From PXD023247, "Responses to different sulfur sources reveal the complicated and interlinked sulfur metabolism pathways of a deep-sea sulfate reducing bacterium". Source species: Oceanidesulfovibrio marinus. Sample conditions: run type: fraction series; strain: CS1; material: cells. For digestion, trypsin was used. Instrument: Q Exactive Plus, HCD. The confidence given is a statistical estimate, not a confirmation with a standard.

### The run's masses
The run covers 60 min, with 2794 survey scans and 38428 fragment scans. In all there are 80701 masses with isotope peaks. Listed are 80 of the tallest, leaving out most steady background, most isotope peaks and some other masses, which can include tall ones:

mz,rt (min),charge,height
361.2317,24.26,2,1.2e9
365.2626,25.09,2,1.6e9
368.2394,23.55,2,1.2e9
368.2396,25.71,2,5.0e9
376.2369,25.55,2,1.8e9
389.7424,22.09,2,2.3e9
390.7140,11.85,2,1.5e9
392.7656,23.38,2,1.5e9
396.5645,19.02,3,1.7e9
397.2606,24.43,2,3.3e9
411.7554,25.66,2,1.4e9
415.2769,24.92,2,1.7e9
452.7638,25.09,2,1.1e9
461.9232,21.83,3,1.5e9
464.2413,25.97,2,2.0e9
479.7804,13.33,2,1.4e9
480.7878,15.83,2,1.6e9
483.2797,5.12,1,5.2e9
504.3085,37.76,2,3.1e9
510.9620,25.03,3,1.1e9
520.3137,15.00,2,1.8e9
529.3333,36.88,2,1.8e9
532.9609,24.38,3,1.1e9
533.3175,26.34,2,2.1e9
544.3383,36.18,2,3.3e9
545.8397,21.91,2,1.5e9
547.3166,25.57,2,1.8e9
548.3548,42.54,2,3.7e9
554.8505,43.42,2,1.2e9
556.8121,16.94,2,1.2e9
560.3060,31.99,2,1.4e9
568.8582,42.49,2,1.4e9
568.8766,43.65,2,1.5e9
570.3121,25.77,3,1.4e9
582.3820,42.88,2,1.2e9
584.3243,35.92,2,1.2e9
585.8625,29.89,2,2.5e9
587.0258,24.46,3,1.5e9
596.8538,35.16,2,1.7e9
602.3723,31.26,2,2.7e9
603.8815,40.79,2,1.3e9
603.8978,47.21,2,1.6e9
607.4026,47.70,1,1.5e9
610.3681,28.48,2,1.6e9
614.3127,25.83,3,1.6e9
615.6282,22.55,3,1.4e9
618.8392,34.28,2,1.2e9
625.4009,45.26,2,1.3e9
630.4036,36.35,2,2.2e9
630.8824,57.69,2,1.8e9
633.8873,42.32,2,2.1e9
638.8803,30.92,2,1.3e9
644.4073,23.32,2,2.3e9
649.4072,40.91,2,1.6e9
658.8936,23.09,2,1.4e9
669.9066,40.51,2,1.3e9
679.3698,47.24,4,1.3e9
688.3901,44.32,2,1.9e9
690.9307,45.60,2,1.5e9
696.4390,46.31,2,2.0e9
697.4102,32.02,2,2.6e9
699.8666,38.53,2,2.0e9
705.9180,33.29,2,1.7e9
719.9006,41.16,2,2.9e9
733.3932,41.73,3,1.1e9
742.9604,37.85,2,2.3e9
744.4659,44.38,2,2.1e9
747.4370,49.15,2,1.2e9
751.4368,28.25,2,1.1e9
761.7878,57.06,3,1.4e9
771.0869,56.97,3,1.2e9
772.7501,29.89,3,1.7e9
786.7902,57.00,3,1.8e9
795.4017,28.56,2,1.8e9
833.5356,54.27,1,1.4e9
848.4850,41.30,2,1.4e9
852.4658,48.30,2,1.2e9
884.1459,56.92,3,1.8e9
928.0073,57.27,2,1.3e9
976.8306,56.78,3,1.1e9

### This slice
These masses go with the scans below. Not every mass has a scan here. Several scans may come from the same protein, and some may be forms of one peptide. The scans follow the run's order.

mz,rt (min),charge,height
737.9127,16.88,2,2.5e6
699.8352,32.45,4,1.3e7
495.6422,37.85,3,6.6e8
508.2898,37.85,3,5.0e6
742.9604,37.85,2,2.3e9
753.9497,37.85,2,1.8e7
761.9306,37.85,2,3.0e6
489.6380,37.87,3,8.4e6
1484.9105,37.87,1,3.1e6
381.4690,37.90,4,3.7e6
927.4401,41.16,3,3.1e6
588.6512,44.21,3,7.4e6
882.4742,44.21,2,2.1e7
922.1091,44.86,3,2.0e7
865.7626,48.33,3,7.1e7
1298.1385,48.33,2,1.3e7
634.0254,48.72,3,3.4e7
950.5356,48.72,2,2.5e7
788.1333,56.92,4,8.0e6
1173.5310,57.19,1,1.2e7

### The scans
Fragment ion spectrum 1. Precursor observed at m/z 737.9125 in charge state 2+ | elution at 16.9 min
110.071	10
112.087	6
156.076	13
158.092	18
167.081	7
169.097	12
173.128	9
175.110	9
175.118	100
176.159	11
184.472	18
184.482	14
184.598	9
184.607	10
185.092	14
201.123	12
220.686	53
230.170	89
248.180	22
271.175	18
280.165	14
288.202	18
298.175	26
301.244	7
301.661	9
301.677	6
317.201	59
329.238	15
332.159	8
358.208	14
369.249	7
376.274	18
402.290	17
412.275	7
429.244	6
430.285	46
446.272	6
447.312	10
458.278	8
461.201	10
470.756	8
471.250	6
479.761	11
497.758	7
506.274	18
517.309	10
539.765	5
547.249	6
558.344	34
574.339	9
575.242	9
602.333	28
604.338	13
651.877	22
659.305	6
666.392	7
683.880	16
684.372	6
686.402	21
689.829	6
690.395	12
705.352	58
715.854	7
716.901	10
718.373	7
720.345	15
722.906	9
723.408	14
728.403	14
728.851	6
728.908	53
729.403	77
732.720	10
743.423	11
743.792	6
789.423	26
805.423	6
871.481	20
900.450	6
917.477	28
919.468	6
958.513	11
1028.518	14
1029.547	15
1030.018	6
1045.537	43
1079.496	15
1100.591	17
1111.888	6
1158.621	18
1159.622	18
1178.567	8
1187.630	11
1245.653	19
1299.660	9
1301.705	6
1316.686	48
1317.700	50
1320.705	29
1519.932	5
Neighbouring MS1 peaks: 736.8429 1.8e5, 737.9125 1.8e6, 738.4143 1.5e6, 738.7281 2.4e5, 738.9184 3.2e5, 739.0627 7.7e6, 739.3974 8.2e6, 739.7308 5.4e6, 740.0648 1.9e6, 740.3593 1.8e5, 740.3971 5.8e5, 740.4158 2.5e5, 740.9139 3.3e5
Best candidate: (+229.16)-SIQQGQSAASLR, near certain
From: Cell division protein FtsZ (ftsZ, A0A6P1ZMH0)
What each peak is:
imm(R-NH3) 112.087
y1-NH3 158.092
int. SL-CO 173.128
y1 175.118
int. SL 201.123
cleaved tag 230.170
y2-NH3 271.175
y2 288.202
b1 317.201
y3-NH3 358.208
a2 402.290
b2-H2O 412.275
y4-NH3 429.244
b2 430.285
y4 446.272
y5 517.309
b3 558.344
y6 604.338
b4 686.402
prec-H2O²⁺ 728.908
prec-NH3²⁺ 729.403
b5 743.423
y8 789.423
b6 871.481
y9-NH3 900.450
y9 917.477
b7 958.513
y10-NH3 1028.518
b8 1029.547
y10 1045.537
b9 1100.591
y11 1158.621
y11 M+1 1159.622

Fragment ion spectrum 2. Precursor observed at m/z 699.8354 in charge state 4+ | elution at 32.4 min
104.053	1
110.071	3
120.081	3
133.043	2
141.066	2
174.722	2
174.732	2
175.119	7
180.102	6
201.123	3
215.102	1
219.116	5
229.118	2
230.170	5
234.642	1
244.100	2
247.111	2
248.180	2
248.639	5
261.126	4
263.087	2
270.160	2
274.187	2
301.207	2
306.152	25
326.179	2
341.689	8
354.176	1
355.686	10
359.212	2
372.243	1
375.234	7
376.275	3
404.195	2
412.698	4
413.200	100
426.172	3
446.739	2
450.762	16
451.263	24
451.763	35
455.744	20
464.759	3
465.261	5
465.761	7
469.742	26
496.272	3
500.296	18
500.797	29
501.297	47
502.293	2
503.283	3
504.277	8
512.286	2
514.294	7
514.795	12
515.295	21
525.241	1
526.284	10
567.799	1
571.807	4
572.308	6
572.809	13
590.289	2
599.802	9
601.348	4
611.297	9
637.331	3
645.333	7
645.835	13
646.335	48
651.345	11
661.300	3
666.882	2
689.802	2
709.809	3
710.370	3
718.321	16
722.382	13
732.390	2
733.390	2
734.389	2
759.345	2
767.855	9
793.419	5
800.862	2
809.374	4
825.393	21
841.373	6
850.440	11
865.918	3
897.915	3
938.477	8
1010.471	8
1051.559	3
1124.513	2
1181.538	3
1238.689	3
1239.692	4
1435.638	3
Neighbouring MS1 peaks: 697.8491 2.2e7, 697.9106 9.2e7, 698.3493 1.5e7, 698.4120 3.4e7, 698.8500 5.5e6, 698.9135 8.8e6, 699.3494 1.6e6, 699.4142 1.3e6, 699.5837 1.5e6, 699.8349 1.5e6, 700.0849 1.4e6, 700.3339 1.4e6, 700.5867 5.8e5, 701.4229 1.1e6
Best candidate: (+229.16)-EHDVDILM(+15.99)VGGGM(+15.99)GNC(+57.02)GAAFETVR, very likely
From: Adenylyl-sulfate reductase subunit alpha (DQK91_00230, A0A6P1ZPA3)
What each peak is:
imm(M) 104.053
imm(H) 110.071
imm(F) 120.081
imm(C(cam)) 133.043
y1 175.119
cleaved tag 230.170
b2²⁺ 248.639
y2 274.187
b3²⁺ 306.152
y5²⁺ 326.179
b4²⁺ 355.686
b1 359.212
y3 375.234
b5-H2O²⁺ 404.195
b5²⁺ 413.200
b6²⁺ 469.742
b2 496.272
y4 504.277
b7²⁺ 526.284
b8²⁺ 599.802
b3 611.297
y5 651.345
b4 710.370
y6 722.382
y7 793.419
b5 825.393
y8 850.440
b6 938.477
y9 1010.471
b7 1051.559
y10 1124.513
y11 1181.538
y15-CH4SO 1435.638

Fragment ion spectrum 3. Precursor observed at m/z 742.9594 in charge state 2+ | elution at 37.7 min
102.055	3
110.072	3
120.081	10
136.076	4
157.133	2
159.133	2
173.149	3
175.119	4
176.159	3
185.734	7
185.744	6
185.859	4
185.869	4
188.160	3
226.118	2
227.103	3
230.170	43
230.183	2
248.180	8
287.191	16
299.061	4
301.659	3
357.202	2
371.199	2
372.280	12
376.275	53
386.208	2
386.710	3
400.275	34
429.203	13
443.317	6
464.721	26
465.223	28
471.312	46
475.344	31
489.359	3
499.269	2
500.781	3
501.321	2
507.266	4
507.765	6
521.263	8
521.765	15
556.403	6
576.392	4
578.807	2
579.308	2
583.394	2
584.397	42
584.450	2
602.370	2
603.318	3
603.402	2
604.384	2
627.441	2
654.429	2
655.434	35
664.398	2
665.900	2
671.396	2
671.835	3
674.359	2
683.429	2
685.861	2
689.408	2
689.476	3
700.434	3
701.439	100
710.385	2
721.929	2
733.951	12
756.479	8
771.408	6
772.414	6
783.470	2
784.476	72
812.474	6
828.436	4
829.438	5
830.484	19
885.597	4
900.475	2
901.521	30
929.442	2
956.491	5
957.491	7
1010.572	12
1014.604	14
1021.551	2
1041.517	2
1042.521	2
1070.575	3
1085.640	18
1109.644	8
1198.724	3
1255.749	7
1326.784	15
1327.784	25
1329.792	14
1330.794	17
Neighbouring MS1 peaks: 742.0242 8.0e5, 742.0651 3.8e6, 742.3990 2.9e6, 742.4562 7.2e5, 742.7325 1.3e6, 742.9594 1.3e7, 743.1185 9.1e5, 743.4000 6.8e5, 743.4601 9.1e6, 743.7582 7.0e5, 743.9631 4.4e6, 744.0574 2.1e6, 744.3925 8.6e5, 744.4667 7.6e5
Best candidate: (+229.16)-GLALAEPEVK(+229.16), near certain
From: Adenylyl-sulfate reductase subunit alpha (DQK91_00230, A0A6P1ZPA3)
What each peak is:
imm(E) 102.055
int. EP 227.103
cleaved tag 230.170
b1 287.191
a2 372.280
y1 376.275
b2 400.275
a3 443.317
b3 471.312
y2 475.344
a4 556.403
b4 584.397
y3 604.384
a5 627.441
b5 655.434
y4-H2O 683.429
y4 701.439
prec-H2O²⁺ 733.951
a6 756.479
b6 784.476
y5-H2O 812.474
y5 830.484
y6 901.521
b8 1010.572
y7 1014.604
y8 1085.640
b9 1109.644
y9 1198.724

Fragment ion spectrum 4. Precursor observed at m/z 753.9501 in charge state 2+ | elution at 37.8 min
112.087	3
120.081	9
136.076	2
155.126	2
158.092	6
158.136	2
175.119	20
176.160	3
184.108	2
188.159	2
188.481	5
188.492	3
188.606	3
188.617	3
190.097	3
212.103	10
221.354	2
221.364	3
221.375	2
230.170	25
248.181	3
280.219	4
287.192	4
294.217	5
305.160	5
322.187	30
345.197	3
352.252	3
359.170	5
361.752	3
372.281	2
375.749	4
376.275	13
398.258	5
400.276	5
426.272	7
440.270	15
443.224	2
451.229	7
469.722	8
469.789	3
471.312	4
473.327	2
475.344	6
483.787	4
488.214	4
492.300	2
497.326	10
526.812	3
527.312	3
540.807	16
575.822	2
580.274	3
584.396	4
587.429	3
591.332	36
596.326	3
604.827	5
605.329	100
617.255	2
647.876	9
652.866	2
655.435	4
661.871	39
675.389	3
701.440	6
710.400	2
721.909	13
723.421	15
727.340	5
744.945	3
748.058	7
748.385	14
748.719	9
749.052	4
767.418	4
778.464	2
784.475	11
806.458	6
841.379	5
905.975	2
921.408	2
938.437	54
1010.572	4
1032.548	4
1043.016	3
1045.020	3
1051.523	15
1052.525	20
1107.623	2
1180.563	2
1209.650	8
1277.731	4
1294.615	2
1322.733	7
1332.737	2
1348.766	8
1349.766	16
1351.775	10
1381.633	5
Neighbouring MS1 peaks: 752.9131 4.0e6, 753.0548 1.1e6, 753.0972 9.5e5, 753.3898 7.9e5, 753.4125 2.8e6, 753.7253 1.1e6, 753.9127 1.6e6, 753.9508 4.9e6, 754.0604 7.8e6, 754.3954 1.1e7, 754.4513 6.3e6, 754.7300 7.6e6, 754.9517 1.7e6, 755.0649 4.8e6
Best candidate: (+229.16)-GLALAEPEVK(+229.16) with a sodium ion in place of a proton (+21.982 Da); the site is not settled, toss-up
From: Adenylyl-sulfate reductase subunit alpha (DQK91_00230, A0A6P1ZPA3), if the peptide is right
What each peak is:
cleaved tag 230.170
b1 287.192
a2 372.281
y1 376.275
b2 400.276
b3 471.312
y2 475.344
b4 584.396
b5 655.435
y4 723.421
prec-H2O²⁺ 744.945
b6 784.475
b8 1032.548
y8 1107.623

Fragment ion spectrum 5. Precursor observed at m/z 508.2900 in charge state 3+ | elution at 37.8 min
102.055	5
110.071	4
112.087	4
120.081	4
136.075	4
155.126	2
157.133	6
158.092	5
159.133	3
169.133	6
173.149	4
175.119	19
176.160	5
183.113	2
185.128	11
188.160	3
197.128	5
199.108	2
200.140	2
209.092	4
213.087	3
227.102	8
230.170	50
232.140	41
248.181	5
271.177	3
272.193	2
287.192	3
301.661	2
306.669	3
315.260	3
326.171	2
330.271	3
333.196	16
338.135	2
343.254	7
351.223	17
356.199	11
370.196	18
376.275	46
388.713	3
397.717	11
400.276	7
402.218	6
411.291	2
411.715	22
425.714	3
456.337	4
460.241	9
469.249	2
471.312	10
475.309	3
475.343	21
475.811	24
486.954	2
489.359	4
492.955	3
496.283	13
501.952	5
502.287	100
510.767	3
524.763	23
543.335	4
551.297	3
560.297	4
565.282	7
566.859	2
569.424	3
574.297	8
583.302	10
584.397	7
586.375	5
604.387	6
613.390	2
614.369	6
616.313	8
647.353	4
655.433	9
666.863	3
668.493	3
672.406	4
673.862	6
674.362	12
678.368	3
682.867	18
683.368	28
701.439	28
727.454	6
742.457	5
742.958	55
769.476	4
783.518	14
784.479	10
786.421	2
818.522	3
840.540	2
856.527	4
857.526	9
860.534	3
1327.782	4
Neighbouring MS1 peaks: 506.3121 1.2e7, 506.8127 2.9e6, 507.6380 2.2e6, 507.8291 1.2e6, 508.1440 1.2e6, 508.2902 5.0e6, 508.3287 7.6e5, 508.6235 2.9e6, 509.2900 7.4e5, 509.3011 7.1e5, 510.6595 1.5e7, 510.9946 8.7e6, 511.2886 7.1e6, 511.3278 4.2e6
Against scan 3, this peptide measures about 37.94 Da heavier. Shared peaks include scan 3's b2, b3, b4, b5, y1, y2, y3 and y4.
Best candidate: (+229.16)-GLALAEPEVK(+229.16) plus a calcium ion in place of two protons (+37.947 Da), site not determined, very likely
From: Adenylyl-sulfate reductase subunit alpha (DQK91_00230, A0A6P1ZPA3)
What each peak is:
imm(E) 102.055
cleaved tag 230.170
b1 287.192
int. PEV 326.171
y4²⁺ 351.223
y1 376.275
b2 400.276
y5-H2O²⁺ 425.714
b3 471.312
y2 475.343
prec-H2O³⁺ 502.287
b4 584.397
y3-H2O 586.375
y3 604.387
b5 655.433
y4 701.439

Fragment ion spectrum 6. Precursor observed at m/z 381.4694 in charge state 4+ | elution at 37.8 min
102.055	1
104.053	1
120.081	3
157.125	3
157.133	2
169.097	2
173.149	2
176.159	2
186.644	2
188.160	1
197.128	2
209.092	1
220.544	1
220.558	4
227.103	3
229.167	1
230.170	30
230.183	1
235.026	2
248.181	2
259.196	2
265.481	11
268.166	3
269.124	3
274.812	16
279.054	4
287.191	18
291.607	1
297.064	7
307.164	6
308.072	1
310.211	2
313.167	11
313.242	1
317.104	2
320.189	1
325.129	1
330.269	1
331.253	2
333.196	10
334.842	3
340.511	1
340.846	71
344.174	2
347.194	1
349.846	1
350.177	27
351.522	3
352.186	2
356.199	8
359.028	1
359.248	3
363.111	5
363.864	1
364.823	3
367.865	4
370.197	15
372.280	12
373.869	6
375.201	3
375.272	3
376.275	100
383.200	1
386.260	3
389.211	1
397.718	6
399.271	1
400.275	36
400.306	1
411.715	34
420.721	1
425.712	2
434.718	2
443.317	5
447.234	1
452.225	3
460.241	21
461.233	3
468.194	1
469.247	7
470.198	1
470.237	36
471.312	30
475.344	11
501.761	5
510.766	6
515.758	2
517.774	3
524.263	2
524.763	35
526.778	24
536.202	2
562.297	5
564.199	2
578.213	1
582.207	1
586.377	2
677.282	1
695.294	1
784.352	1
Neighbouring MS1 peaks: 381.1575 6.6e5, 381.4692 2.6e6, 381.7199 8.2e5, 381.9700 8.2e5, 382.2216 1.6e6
Same neutral mass as scan 5, in a different charge state and at about the same time. Recurring here: scan 5's b1, b2, b3, y1 and y2.
Best candidate: (+229.16)-GLALAEPEVK(+229.16) with a calcium ion in place of two protons (+37.947 Da) (unlocalised), very likely
From: Adenylyl-sulfate reductase subunit alpha (DQK91_00230, A0A6P1ZPA3)
What each peak is:
imm(E) 102.055
cleaved tag 230.170
a1 259.196
b1 287.191
y1-NH3 359.248
a2 372.280
y1 376.275
b2 400.275
y5-H2O²⁺ 425.712
y5²⁺ 434.718
a3 443.317
y6-H2O²⁺ 461.233
y6²⁺ 470.237
b3 471.312
y2 475.344
y7-H2O²⁺ 517.774
y7²⁺ 526.778
y8²⁺ 562.297
y3-H2O 586.377

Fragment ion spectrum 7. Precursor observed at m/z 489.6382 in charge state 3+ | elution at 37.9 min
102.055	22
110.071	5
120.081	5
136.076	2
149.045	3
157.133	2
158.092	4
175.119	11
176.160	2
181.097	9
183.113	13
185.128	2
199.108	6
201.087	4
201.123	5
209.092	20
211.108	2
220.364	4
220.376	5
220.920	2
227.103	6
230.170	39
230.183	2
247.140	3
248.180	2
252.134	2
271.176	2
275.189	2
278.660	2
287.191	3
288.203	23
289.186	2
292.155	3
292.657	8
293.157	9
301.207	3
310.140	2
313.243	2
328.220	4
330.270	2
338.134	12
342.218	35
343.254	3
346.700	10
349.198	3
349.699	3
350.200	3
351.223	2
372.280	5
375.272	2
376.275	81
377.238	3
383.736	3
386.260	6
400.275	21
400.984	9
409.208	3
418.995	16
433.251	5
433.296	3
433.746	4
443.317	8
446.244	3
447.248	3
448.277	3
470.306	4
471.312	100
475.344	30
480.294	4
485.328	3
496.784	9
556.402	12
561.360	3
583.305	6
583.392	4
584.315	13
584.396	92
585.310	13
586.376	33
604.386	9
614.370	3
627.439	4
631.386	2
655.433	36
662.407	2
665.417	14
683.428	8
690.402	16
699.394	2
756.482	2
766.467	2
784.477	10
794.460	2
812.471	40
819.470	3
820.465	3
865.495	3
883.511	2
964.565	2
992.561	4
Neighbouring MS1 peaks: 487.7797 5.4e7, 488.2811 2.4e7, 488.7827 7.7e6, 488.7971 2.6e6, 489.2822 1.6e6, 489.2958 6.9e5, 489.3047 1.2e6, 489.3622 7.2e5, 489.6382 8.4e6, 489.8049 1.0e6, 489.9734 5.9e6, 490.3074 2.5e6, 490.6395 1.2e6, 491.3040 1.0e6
Against scan 3, this peptide measures about 18.01 Da lighter. Shared peaks include that scan's b1, b2, b3, b4, b5, b6, y1 and y2. Shifted by that mass: that scan's b8 to 992.561, y3 to 586.376, y4 to 683.428, y5 to 812.471, y6 to 883.511.
Best candidate: (+229.16)-GLALAEPE(-18.01)VK(+229.16), likely
From: Adenylyl-sulfate reductase subunit alpha (DQK91_00230, A0A6P1ZPA3), if the peptide is right
What each peak is:
imm(E) 102.055
int. LA-CO 157.133
int. PE(-18.01)-CO 181.097
int. E(-18.01)V-CO 183.113
int. LA 185.128
int. EP-CO 199.108
int. AE 201.087
int. PE(-18.01) 209.092
int. E(-18.01)V 211.108
int. EP 227.103
cleaved tag 230.170
b1 287.191
int. EPE(-18.01) 338.134
y4²⁺ 342.218
a2 372.280
y1 376.275
b2 400.275
y6-H2O²⁺ 433.251
y6-NH3²⁺ 433.746
a3 443.317
b3 471.312
y2 475.344
a4 556.402
b4 584.396
y3 586.376
a5 627.439
b5 655.433
y4-H2O 665.417
y4 683.428
a6 756.482
b6-H2O 766.467
b6 784.477
y5-H2O 794.460
y5 812.471
y6-H2O 865.495
y6 883.511
a8 964.565
b8 992.561

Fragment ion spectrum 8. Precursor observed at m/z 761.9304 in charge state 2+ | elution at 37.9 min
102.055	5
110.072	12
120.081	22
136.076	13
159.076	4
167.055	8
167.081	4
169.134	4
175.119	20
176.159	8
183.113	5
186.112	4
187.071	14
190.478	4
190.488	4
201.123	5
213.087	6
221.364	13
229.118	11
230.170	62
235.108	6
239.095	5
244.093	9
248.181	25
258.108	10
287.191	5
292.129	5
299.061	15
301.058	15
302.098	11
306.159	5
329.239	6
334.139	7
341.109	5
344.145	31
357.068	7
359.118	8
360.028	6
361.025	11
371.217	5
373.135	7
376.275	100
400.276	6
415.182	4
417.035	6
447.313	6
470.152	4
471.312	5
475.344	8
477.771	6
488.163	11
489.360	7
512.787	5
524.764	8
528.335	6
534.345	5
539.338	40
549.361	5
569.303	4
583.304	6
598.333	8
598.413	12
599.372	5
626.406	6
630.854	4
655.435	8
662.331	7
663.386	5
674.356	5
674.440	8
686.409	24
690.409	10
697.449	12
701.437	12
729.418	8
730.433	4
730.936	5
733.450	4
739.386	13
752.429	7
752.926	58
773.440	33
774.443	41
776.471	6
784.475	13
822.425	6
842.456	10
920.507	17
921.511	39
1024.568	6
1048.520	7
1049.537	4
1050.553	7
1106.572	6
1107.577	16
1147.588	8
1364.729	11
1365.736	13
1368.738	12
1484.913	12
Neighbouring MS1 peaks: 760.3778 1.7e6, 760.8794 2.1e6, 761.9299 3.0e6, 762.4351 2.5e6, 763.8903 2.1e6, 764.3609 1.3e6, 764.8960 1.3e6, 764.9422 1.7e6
The same neutral mass as scan 5, at another charge and at about the same time. The peaks in common include scan 5's b1, b2, b3, b5, y1, y2 and y4.
Best candidate: (+229.16)-GLALAEPEVK(+229.16), carrying a calcium ion in place of two protons (+37.947 Da) at an undetermined site, very likely
From: Adenylyl-sulfate reductase subunit alpha (DQK91_00230, A0A6P1ZPA3)
What each peak is:
imm(E) 102.055
cleaved tag 230.170
b1 287.191
y1 376.275
b2 400.276
b3 471.312
y2 475.344
b5 655.435
y4 701.437
prec-H2O²⁺ 752.926
b6 822.425
b8 1048.520
b9 1147.588

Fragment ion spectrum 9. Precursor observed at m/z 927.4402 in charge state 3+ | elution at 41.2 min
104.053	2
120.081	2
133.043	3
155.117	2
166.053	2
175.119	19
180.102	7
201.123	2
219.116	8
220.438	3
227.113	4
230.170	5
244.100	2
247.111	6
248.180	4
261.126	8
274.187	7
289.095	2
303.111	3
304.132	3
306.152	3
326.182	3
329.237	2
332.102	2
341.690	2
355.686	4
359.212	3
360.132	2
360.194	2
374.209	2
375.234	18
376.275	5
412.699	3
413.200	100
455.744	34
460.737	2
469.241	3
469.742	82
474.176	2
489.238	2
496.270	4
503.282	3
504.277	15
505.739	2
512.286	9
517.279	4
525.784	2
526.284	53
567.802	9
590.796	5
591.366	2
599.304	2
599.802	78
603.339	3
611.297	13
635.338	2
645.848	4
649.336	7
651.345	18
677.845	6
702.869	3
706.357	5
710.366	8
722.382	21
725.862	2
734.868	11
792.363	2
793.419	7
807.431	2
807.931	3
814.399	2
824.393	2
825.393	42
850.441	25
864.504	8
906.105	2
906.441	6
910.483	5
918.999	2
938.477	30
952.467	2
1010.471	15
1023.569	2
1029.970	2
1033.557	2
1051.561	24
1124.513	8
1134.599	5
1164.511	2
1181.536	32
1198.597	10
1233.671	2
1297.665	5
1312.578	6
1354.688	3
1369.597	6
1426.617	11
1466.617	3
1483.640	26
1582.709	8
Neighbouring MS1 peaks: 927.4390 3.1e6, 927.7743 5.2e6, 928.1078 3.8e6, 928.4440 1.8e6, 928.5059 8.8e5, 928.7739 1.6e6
Against scan 2, this peptide measures about 16.01 Da lighter. Recurring here: that scan's y4, y5, y6, y7, y8, y9, y10 and y11.
Best candidate: (+229.16)-EHDVDILM(+15.99)VGGGMGNC(+57.02)GAAFETVR, near certain
From: Adenylyl-sulfate reductase subunit alpha (DQK91_00230, A0A6P1ZPA3)
What each peak is:
imm(M) 104.053
imm(F) 120.081
imm(C(cam)) 133.043
y1 175.119
int. TV 201.123
int. M(+15.99)V-CO 219.116
cleaved tag 230.170
int. M(+15.99)V 247.111
int. LM(+15.99) 261.126
y2 274.187
int. C(+57.02)GA 289.095
int. MGN 303.111
int. M(+15.99)VG 304.132
b3²⁺ 306.152
int. GNC(+57.02) 332.102
b4²⁺ 355.686
b1 359.212
int. GMGN 360.132
int. LM(+15.99)V 360.194
int. ILM(+15.99) 374.209
y3 375.234
b5²⁺ 413.200
b6-H2O²⁺ 460.737
b6²⁺ 469.742
int. DILM(+15.99) 489.238
b2 496.270
y4 504.277
y9²⁺ 505.739
b7-H2O²⁺ 517.279
b7²⁺ 526.284
b8-H2O²⁺ 590.796
b8²⁺ 599.802
b3 611.297
b9²⁺ 649.336
y5 651.345
b10²⁺ 677.845
b11²⁺ 706.357
b4 710.366
y6 722.382
b12-H2O²⁺ 725.862
b12²⁺ 734.868
y7 793.419
b5 825.393
y8 850.441
prec-CH4SO³⁺ 906.105
prec-CH4SO³⁺ M+1 906.441
a6 910.483
b6 938.477
y9 1010.471
a7 1023.569
b18²⁺ 1029.970
b7-H2O 1033.557
b7 1051.561
y10 1124.513
b8-CH4SO 1134.599
y11-NH3 1164.511
y11 1181.536
b8 1198.597
b9-CH4SO 1233.671
b9 1297.665
y12 1312.578
b10 1354.688
y13 1369.597
y14 1426.617
y15-NH3 1466.617
y15 1483.640
y16 1582.709

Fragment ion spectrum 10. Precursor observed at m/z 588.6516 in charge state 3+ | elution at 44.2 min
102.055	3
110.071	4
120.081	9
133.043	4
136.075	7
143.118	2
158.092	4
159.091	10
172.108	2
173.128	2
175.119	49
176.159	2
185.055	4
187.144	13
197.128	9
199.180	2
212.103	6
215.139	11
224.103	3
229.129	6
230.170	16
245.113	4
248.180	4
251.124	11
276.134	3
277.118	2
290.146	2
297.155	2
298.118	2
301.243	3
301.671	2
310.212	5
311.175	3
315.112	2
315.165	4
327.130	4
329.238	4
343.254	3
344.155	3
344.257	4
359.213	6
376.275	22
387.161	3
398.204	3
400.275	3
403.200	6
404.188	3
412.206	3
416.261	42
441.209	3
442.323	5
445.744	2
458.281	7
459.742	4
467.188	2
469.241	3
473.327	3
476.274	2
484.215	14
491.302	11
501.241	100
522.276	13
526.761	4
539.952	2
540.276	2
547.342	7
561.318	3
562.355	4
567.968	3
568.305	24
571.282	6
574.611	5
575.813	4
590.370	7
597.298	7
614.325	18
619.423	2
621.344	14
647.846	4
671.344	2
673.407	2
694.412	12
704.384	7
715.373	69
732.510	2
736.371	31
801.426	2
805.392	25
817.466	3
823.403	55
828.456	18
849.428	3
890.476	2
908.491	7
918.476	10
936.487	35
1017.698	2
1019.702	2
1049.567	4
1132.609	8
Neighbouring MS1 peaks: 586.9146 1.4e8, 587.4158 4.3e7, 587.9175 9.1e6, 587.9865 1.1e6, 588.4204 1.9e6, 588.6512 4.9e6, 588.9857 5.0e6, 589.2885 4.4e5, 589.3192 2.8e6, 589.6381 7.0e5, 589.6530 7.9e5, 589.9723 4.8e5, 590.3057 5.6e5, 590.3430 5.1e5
Best candidate: (+229.16)-EYVDSLITIPNDR, near certain
From: Cell division protein FtsZ (ftsZ, A0A6P1ZMH0)
What each peak is:
imm(E) 102.055
imm(Y) 136.075
y1-NH3 158.092
y1 175.119
int. IT-CO 187.144
int. IT-H2O 197.128
int. PN 212.103
int. IT 215.139
cleaved tag 230.170
y4²⁺ 251.124
y2 290.146
int. PND 327.130
b1 359.213
y3-NH3 387.161
y3 404.188
y4-NH3 484.215
y4 501.241
b2 522.276
y5-NH3 597.298
y5 614.325
b3 621.344
y6 715.373
b4 736.371
b5-H2O 805.392
b5 823.403
y7 828.456
a6 908.491
b6-H2O 918.476
b6 936.487
b7 1049.567
b8-H2O 1132.609

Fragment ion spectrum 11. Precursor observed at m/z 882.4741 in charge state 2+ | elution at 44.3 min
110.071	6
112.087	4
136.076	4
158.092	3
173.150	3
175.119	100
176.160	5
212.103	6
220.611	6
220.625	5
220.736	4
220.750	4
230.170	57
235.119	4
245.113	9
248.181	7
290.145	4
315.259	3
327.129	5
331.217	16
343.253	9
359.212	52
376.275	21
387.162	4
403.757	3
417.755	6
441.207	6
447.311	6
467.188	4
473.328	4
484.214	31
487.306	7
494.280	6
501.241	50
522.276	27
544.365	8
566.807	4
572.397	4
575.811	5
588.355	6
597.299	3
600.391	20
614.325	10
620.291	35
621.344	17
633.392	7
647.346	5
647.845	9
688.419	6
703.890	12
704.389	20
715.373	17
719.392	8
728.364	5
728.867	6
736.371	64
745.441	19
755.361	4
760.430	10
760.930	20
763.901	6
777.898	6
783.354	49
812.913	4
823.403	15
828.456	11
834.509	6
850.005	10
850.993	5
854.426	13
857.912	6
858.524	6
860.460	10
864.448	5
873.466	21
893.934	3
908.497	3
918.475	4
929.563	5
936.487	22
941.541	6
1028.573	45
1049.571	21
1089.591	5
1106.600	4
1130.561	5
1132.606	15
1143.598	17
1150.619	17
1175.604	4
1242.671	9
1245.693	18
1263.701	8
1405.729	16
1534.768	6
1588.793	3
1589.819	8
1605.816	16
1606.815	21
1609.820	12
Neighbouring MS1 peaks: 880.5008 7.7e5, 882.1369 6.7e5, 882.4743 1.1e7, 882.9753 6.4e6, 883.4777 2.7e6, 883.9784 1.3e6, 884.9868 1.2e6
Same neutral mass as scan 10, in a different charge state and at about the same time. Recurring here: that scan's b6, b7, y1, y2, y4, y5, y6 and y7.
Best candidate: (+229.16)-EYVDSLITIPNDR, near certain
From: Cell division protein FtsZ (ftsZ, A0A6P1ZMH0)
What each peak is:
imm(R-NH3) 112.087
imm(Y) 136.076
y1-NH3 158.092
y1 175.119
int. PN 212.103
cleaved tag 230.170
y2 290.145
int. PND 327.129
a1 331.217
b1 359.212
y3-NH3 387.162
y4-NH3 484.214
a2 494.280
y4 501.241
b2 522.276
y5-NH3 597.299
y5 614.325
b3 621.344
y6 715.373
b4 736.371
b5 823.403
y7 828.456
prec-H2O²⁺ 873.466
a6 908.497
b6-H2O 918.475
b6 936.487
y8 941.541
y9 1028.573
b7 1049.571
b8-H2O 1132.606
y10 1143.598
b8 1150.619
y11 1242.671
b9-H2O 1245.693
b9 1263.701
y12 1405.729
b12 1589.819

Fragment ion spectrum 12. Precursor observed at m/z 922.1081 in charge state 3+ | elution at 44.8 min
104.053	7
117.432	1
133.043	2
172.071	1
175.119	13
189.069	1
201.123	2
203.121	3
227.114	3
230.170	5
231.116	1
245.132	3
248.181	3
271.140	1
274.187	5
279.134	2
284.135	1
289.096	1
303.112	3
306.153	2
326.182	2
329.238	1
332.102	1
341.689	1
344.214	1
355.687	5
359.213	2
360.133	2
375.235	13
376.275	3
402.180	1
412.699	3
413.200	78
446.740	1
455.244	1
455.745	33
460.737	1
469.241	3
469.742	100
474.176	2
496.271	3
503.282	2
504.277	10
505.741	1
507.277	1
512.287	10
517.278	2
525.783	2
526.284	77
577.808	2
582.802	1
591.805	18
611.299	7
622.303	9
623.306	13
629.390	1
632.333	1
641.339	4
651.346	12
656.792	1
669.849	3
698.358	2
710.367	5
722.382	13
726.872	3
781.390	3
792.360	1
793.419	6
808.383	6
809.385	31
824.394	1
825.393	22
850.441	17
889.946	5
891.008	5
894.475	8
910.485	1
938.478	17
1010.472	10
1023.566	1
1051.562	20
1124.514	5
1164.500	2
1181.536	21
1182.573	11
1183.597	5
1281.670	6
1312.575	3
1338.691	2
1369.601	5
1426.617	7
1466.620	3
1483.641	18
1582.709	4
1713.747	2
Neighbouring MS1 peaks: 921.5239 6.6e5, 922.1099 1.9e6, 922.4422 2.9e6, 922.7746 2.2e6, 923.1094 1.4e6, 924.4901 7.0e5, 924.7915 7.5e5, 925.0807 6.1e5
Against scan 9, the neutral mass is about 16.00 Da lighter. Recurring here: scan 9's y9²⁺, y10, y11, y12, y13, y14, y15 and y16. Shifted by that mass, divided by the ion's charge: scan 9's b8²⁺ to 591.805, b9 to 1281.670, b9²⁺ to 641.339, b10 to 1338.691, b10²⁺ to 669.849.
Best candidate: (+229.16)-EHDVDILMVGGGMGNC(+57.02)GAAFETVR, near certain
From: Adenylyl-sulfate reductase subunit alpha (DQK91_00230, A0A6P1ZPA3)
What each peak is:
imm(M) 104.053
imm(C(cam)) 133.043
int. GN 172.071
y1 175.119
int. GM 189.069
int. TV 201.123
int. MV-CO 203.121
cleaved tag 230.170
int. MV 231.116
int. LM 245.132
int. VGGG 271.140
y2 274.187
int. C(+57.02)GA 289.096
int. MGN 303.112
b3²⁺ 306.153
int. GNC(+57.02) 332.102
b4²⁺ 355.687
b1 359.213
int. GMGN 360.133
y3 375.235
b5²⁺ 413.200
b6-H2O²⁺ 460.737
b6²⁺ 469.742
b2 496.271
y4 504.277
y9²⁺ 505.741
b7-H2O²⁺ 517.278
b7²⁺ 526.284
b8-H2O²⁺ 582.802
b8²⁺ 591.805
b3 611.299
b9-H2O²⁺ 632.333
b9²⁺ 641.339
y5 651.346
y12²⁺ 656.792
b10²⁺ 669.849
b11²⁺ 698.358
b4 710.367
y6 722.382
b12²⁺ 726.872
y7 793.419
b5 825.393
y8 850.441
a6 910.485
b6 938.478
y9 1010.472
a7 1023.566
b7 1051.562
y10 1124.514
y11-NH3 1164.500
y11 1181.536
b9 1281.670
y12 1312.575
b10 1338.691
y13 1369.601
y14 1426.617
y15-NH3 1466.620
y15 1483.641
y16 1582.709
y17 1713.747

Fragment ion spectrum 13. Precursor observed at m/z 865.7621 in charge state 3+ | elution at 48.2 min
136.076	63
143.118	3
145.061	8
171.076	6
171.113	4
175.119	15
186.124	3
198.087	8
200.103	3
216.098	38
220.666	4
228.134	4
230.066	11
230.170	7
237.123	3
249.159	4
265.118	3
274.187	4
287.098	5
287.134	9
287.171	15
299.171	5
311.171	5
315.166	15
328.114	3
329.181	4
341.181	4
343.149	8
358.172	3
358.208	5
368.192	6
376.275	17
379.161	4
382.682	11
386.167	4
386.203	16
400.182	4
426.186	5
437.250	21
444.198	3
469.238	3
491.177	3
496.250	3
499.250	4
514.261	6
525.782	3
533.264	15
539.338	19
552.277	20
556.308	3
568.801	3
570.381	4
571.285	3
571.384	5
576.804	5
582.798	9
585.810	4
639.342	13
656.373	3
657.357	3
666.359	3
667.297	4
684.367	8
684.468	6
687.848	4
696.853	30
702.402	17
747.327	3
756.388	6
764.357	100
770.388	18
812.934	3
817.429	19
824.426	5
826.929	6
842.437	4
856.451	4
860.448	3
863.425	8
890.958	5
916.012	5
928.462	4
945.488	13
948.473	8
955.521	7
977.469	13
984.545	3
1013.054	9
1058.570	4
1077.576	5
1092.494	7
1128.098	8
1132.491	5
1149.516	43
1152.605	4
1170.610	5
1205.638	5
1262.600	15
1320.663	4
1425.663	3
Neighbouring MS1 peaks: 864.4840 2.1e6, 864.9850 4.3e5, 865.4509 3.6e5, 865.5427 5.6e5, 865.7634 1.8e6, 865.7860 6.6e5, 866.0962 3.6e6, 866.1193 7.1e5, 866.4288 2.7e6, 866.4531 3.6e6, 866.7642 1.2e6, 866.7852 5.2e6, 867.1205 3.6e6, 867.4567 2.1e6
Best candidate: SGAVAQGLSAINTYIGDNVPDDYVR, near certain
From: Adenylyl-sulfate reductase subunit alpha (DQK91_00230, A0A6P1ZPA3)
What each peak is:
imm(Y) 136.076
int. AV-CO 143.118
b2 145.061
int. AV 171.113
y1 175.119
b3-H2O 198.087
int. AQ 200.103
b3 216.098
int. IN 228.134
int. TY-CO 237.123
int. TY 265.118
y2 274.187
int. GDN 287.098
a4 287.171
int. VAQ 299.171
int. NVP 311.171
b4 315.166
int. PDD 328.114
int. INT 329.181
a5 358.208
b5-H2O 368.192
int. NTY 379.161
y6²⁺ 382.682
int. GDNV 386.167
b5 386.203
int. IGDN 400.182
y3 437.250
int. PDDY 491.177
b6-H2O 496.250
b6 514.261
y4 552.277
b7 571.285
a8 656.373
b8-H2O 666.359
b8 684.367
y6-NH3 747.327
y6 764.357
b10-H2O 824.426
b10 842.437
y7 863.425
b11 955.521
y8 977.469
y9 1092.494
y10-NH3 1132.491
y10 1149.516
b13-H2O 1152.605
b13 1170.610
y11 1262.600
y12 1425.663

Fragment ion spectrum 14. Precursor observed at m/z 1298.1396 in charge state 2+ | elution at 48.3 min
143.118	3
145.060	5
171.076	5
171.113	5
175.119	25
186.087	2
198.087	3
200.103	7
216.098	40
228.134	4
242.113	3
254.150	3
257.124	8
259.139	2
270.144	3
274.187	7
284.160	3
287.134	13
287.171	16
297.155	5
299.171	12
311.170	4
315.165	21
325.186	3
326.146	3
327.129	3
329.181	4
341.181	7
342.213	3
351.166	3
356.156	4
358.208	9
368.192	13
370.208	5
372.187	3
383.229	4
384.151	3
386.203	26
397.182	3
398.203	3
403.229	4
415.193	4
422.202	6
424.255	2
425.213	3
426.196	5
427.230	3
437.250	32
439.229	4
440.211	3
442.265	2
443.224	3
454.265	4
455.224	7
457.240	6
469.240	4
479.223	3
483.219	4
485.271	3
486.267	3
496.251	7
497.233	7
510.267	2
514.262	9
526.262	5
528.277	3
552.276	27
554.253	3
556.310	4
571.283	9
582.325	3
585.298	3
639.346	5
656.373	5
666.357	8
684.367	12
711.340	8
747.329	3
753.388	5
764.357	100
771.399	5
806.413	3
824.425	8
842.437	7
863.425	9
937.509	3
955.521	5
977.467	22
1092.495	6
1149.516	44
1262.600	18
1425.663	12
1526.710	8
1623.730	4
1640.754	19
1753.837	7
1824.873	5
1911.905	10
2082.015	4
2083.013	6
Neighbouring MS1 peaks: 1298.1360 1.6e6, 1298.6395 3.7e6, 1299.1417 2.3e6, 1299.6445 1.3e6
The same neutral mass as scan 13, in a different charge state and at about the same time. Shared peaks include that scan's y4, y6, y7, y8, y9, y10, y11 and y12.
Best candidate: SGAVAQGLSAINTYIGDNVPDDYVR, near certain
From: Adenylyl-sulfate reductase subunit alpha (DQK91_00230, A0A6P1ZPA3)
What each peak is:
int. AV-CO 143.118
b2 145.060
int. AV 171.113
y1 175.119
int. QG 186.087
b3-H2O 198.087
int. AQ 200.103
b3 216.098
int. IN 228.134
int. AQG 257.124
y2 274.187
a4 287.171
b4-H2O 297.155
int. VAQ 299.171
int. NVP 311.170
b4 315.165
int. INT 329.181
a5 358.208
b5-H2O 368.192
int. AVAQ 370.208
b5 386.203
int. DNVP 426.196
y3 437.250
a6 486.267
b6-H2O 496.251
b6-NH3 497.233
b6 514.262
y4 552.276
b7-NH3 554.253
b7 571.283
a8 656.373
b8-H2O 666.357
b8 684.367
y6-NH3 747.329
b9-H2O 753.388
y6 764.357
b9 771.399
b10-H2O 824.425
b10 842.437
y7 863.425
b11-H2O 937.509
b11 955.521
y8 977.467
y9 1092.495
y10 1149.516
y11 1262.600
y12 1425.663
y13 1526.710
y14-NH3 1623.730
y14 1640.754
y15 1753.837
y16 1824.873
y17 1911.905
y19 2082.015
y19 M+1 2083.013

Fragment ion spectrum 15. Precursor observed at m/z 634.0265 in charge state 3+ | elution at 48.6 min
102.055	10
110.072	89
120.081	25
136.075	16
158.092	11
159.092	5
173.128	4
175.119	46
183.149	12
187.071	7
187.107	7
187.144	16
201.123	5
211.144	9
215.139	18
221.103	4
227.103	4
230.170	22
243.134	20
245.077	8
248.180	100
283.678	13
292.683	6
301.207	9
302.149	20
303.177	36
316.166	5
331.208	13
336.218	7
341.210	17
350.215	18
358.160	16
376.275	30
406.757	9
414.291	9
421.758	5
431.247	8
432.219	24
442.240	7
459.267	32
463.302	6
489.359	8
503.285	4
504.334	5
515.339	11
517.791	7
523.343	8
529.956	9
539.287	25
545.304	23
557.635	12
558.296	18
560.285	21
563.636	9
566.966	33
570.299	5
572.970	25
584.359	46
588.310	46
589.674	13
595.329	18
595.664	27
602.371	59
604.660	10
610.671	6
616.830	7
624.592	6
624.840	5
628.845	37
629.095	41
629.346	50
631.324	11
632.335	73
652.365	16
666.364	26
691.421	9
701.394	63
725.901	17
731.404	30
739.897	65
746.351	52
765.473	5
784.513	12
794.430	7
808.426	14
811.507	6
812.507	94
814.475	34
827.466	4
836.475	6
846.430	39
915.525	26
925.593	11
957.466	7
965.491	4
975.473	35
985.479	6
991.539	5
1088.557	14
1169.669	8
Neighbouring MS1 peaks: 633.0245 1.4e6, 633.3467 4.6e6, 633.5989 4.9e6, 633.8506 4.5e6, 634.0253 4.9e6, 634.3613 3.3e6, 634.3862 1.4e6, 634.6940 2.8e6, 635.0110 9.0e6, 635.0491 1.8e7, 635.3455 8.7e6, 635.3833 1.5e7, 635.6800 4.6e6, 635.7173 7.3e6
Best candidate: (+229.16)-AITSPLLEDVSIEGAR, near certain
From: Cell division protein FtsZ (ftsZ, A0A6P1ZMH0)
What each peak is:
imm(E) 102.055
y1-NH3 158.092
y1 175.119
cleaved tag 230.170
b1 301.207
y3 303.177
int. LED 358.160
b2 414.291
y4 432.219
b3 515.339
y5 545.304
b4-H2O 584.359
b4 602.371
y6 632.335
y7 731.404
a6 784.513
b6 812.507
y8 846.430
b7 925.593
y9-H2O 957.466
y9 975.473
y10 1088.557
b9 1169.669

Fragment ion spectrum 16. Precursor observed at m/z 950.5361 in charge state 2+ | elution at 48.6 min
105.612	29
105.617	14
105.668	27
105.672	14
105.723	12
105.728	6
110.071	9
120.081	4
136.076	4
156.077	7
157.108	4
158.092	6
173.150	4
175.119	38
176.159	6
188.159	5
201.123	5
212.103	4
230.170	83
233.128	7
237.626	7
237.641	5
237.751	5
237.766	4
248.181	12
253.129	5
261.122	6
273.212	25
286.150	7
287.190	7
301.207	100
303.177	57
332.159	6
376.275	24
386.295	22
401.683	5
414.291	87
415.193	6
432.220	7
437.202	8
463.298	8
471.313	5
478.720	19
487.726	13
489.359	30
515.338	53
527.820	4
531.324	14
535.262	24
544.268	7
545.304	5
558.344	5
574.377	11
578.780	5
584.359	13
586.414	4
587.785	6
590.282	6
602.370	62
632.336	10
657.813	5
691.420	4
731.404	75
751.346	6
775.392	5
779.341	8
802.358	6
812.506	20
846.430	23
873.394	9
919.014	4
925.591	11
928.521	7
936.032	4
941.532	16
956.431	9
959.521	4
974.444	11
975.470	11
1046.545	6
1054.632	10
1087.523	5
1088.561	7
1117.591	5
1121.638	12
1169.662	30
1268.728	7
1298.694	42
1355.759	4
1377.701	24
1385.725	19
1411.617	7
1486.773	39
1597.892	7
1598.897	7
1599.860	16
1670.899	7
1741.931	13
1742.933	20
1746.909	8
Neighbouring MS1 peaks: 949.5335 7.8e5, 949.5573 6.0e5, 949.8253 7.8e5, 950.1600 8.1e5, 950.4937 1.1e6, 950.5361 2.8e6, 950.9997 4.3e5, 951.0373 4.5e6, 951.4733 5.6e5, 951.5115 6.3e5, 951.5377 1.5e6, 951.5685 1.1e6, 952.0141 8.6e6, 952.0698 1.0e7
The same neutral mass as scan 15, in a different charge state and at about the same time. The peaks in common include that scan's y3, y4, y5, y6, y7, y8, y9 and y10.
Best candidate: (+229.16)-AITSPLLEDVSIEGAR, near certain
From: Cell division protein FtsZ (ftsZ, A0A6P1ZMH0)
What each peak is:
y1-H2O 157.108
y1-NH3 158.092
y1 175.119
int. SI 201.123
cleaved tag 230.170
a1 273.212
y3-NH3 286.150
b1 301.207
y3 303.177
a2 386.295
b2 414.291
y4-NH3 415.193
y4 432.220
b3 515.338
y5 545.304
a4 574.377
b4-H2O 584.359
b4 602.370
y6 632.336
y7 731.404
b6 812.506
y8 846.430
b7 925.591
prec-H2O²⁺ 941.532
y9 975.470
b8 1054.632
y10 1088.561
b9 1169.662
b10 1268.728
y12 1298.694
b11 1355.759
y13 1385.725
y14 1486.773
b13 1597.892
b13 M+1 1598.897
y15 1599.860

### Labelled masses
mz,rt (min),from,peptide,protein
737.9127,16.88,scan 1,(+229.16)-SIQQGQSAASLR,ftsZ
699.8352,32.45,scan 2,(+229.16)-EHDVDILM(+15.99)VGGGM(+15.99)GNC(+57.02)GAAFETVR,Adenylyl-sulfate reductase subunit alpha (A0A6P1ZPA3)
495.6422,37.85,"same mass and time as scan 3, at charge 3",(+229.16)-GLALAEPEVK(+229.16),Adenylyl-sulfate reductase subunit alpha (A0A6P1ZPA3)
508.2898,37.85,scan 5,"(+229.16)-GLALAEPEVK(+229.16) and a calcium ion in place of two protons (+37.947 Da), position not fixed by the fragments",Adenylyl-sulfate reductase subunit alpha (A0A6P1ZPA3)
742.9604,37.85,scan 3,(+229.16)-GLALAEPEVK(+229.16),Adenylyl-sulfate reductase subunit alpha (A0A6P1ZPA3)
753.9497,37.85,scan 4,(+229.16)-GLALAEPEVK(+229.16) with a sodium ion in place of a proton (+21.982 Da); the site is not settled (only a guess),"Adenylyl-sulfate reductase subunit alpha (A0A6P1ZPA3), if the peptide is right"
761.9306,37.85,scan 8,"(+229.16)-GLALAEPEVK(+229.16) plus a calcium ion in place of two protons (+37.947 Da), site not determined",Adenylyl-sulfate reductase subunit alpha (A0A6P1ZPA3)
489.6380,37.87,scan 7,(+229.16)-GLALAEPE(-18.01)VK(+229.16) (uncertain),"Adenylyl-sulfate reductase subunit alpha (A0A6P1ZPA3), if the peptide is right"
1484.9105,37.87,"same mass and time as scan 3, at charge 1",(+229.16)-GLALAEPEVK(+229.16),Adenylyl-sulfate reductase subunit alpha (A0A6P1ZPA3)
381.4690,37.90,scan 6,"(+229.16)-GLALAEPEVK(+229.16), carrying a calcium ion in place of two protons (+37.947 Da) at an undetermined site",Adenylyl-sulfate reductase subunit alpha (A0A6P1ZPA3)
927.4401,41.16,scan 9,(+229.16)-EHDVDILM(+15.99)VGGGMGNC(+57.02)GAAFETVR,Adenylyl-sulfate reductase subunit alpha (A0A6P1ZPA3)
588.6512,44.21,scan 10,(+229.16)-EYVDSLITIPNDR,ftsZ
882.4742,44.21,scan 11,(+229.16)-EYVDSLITIPNDR,ftsZ
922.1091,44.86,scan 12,(+229.16)-EHDVDILMVGGGMGNC(+57.02)GAAFETVR,Adenylyl-sulfate reductase subunit alpha (A0A6P1ZPA3)
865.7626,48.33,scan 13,SGAVAQGLSAINTYIGDNVPDDYVR,Adenylyl-sulfate reductase subunit alpha (A0A6P1ZPA3)
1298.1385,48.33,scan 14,SGAVAQGLSAINTYIGDNVPDDYVR,Adenylyl-sulfate reductase subunit alpha (A0A6P1ZPA3)
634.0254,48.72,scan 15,(+229.16)-AITSPLLEDVSIEGAR,ftsZ
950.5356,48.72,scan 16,(+229.16)-AITSPLLEDVSIEGAR,ftsZ
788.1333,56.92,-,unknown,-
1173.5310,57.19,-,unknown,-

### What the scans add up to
- Scans 1, 10, 11, 15 and 16: 3 peptides of Cell division protein FtsZ (ftsZ, A0A6P1ZMH0). These scans cover residues 156-168, 244-259 and 330-341 of its 434 residues.
- Scans 2, 3, 5, 6, 8, 9, 12, 13 and 14: 3 peptides of Adenylyl-sulfate reductase subunit alpha (DQK91_00230, A0A6P1ZPA3). These scans cover residues 12-45 and 67-91 of its 664 residues. Scans 4 and 7 may belong here too.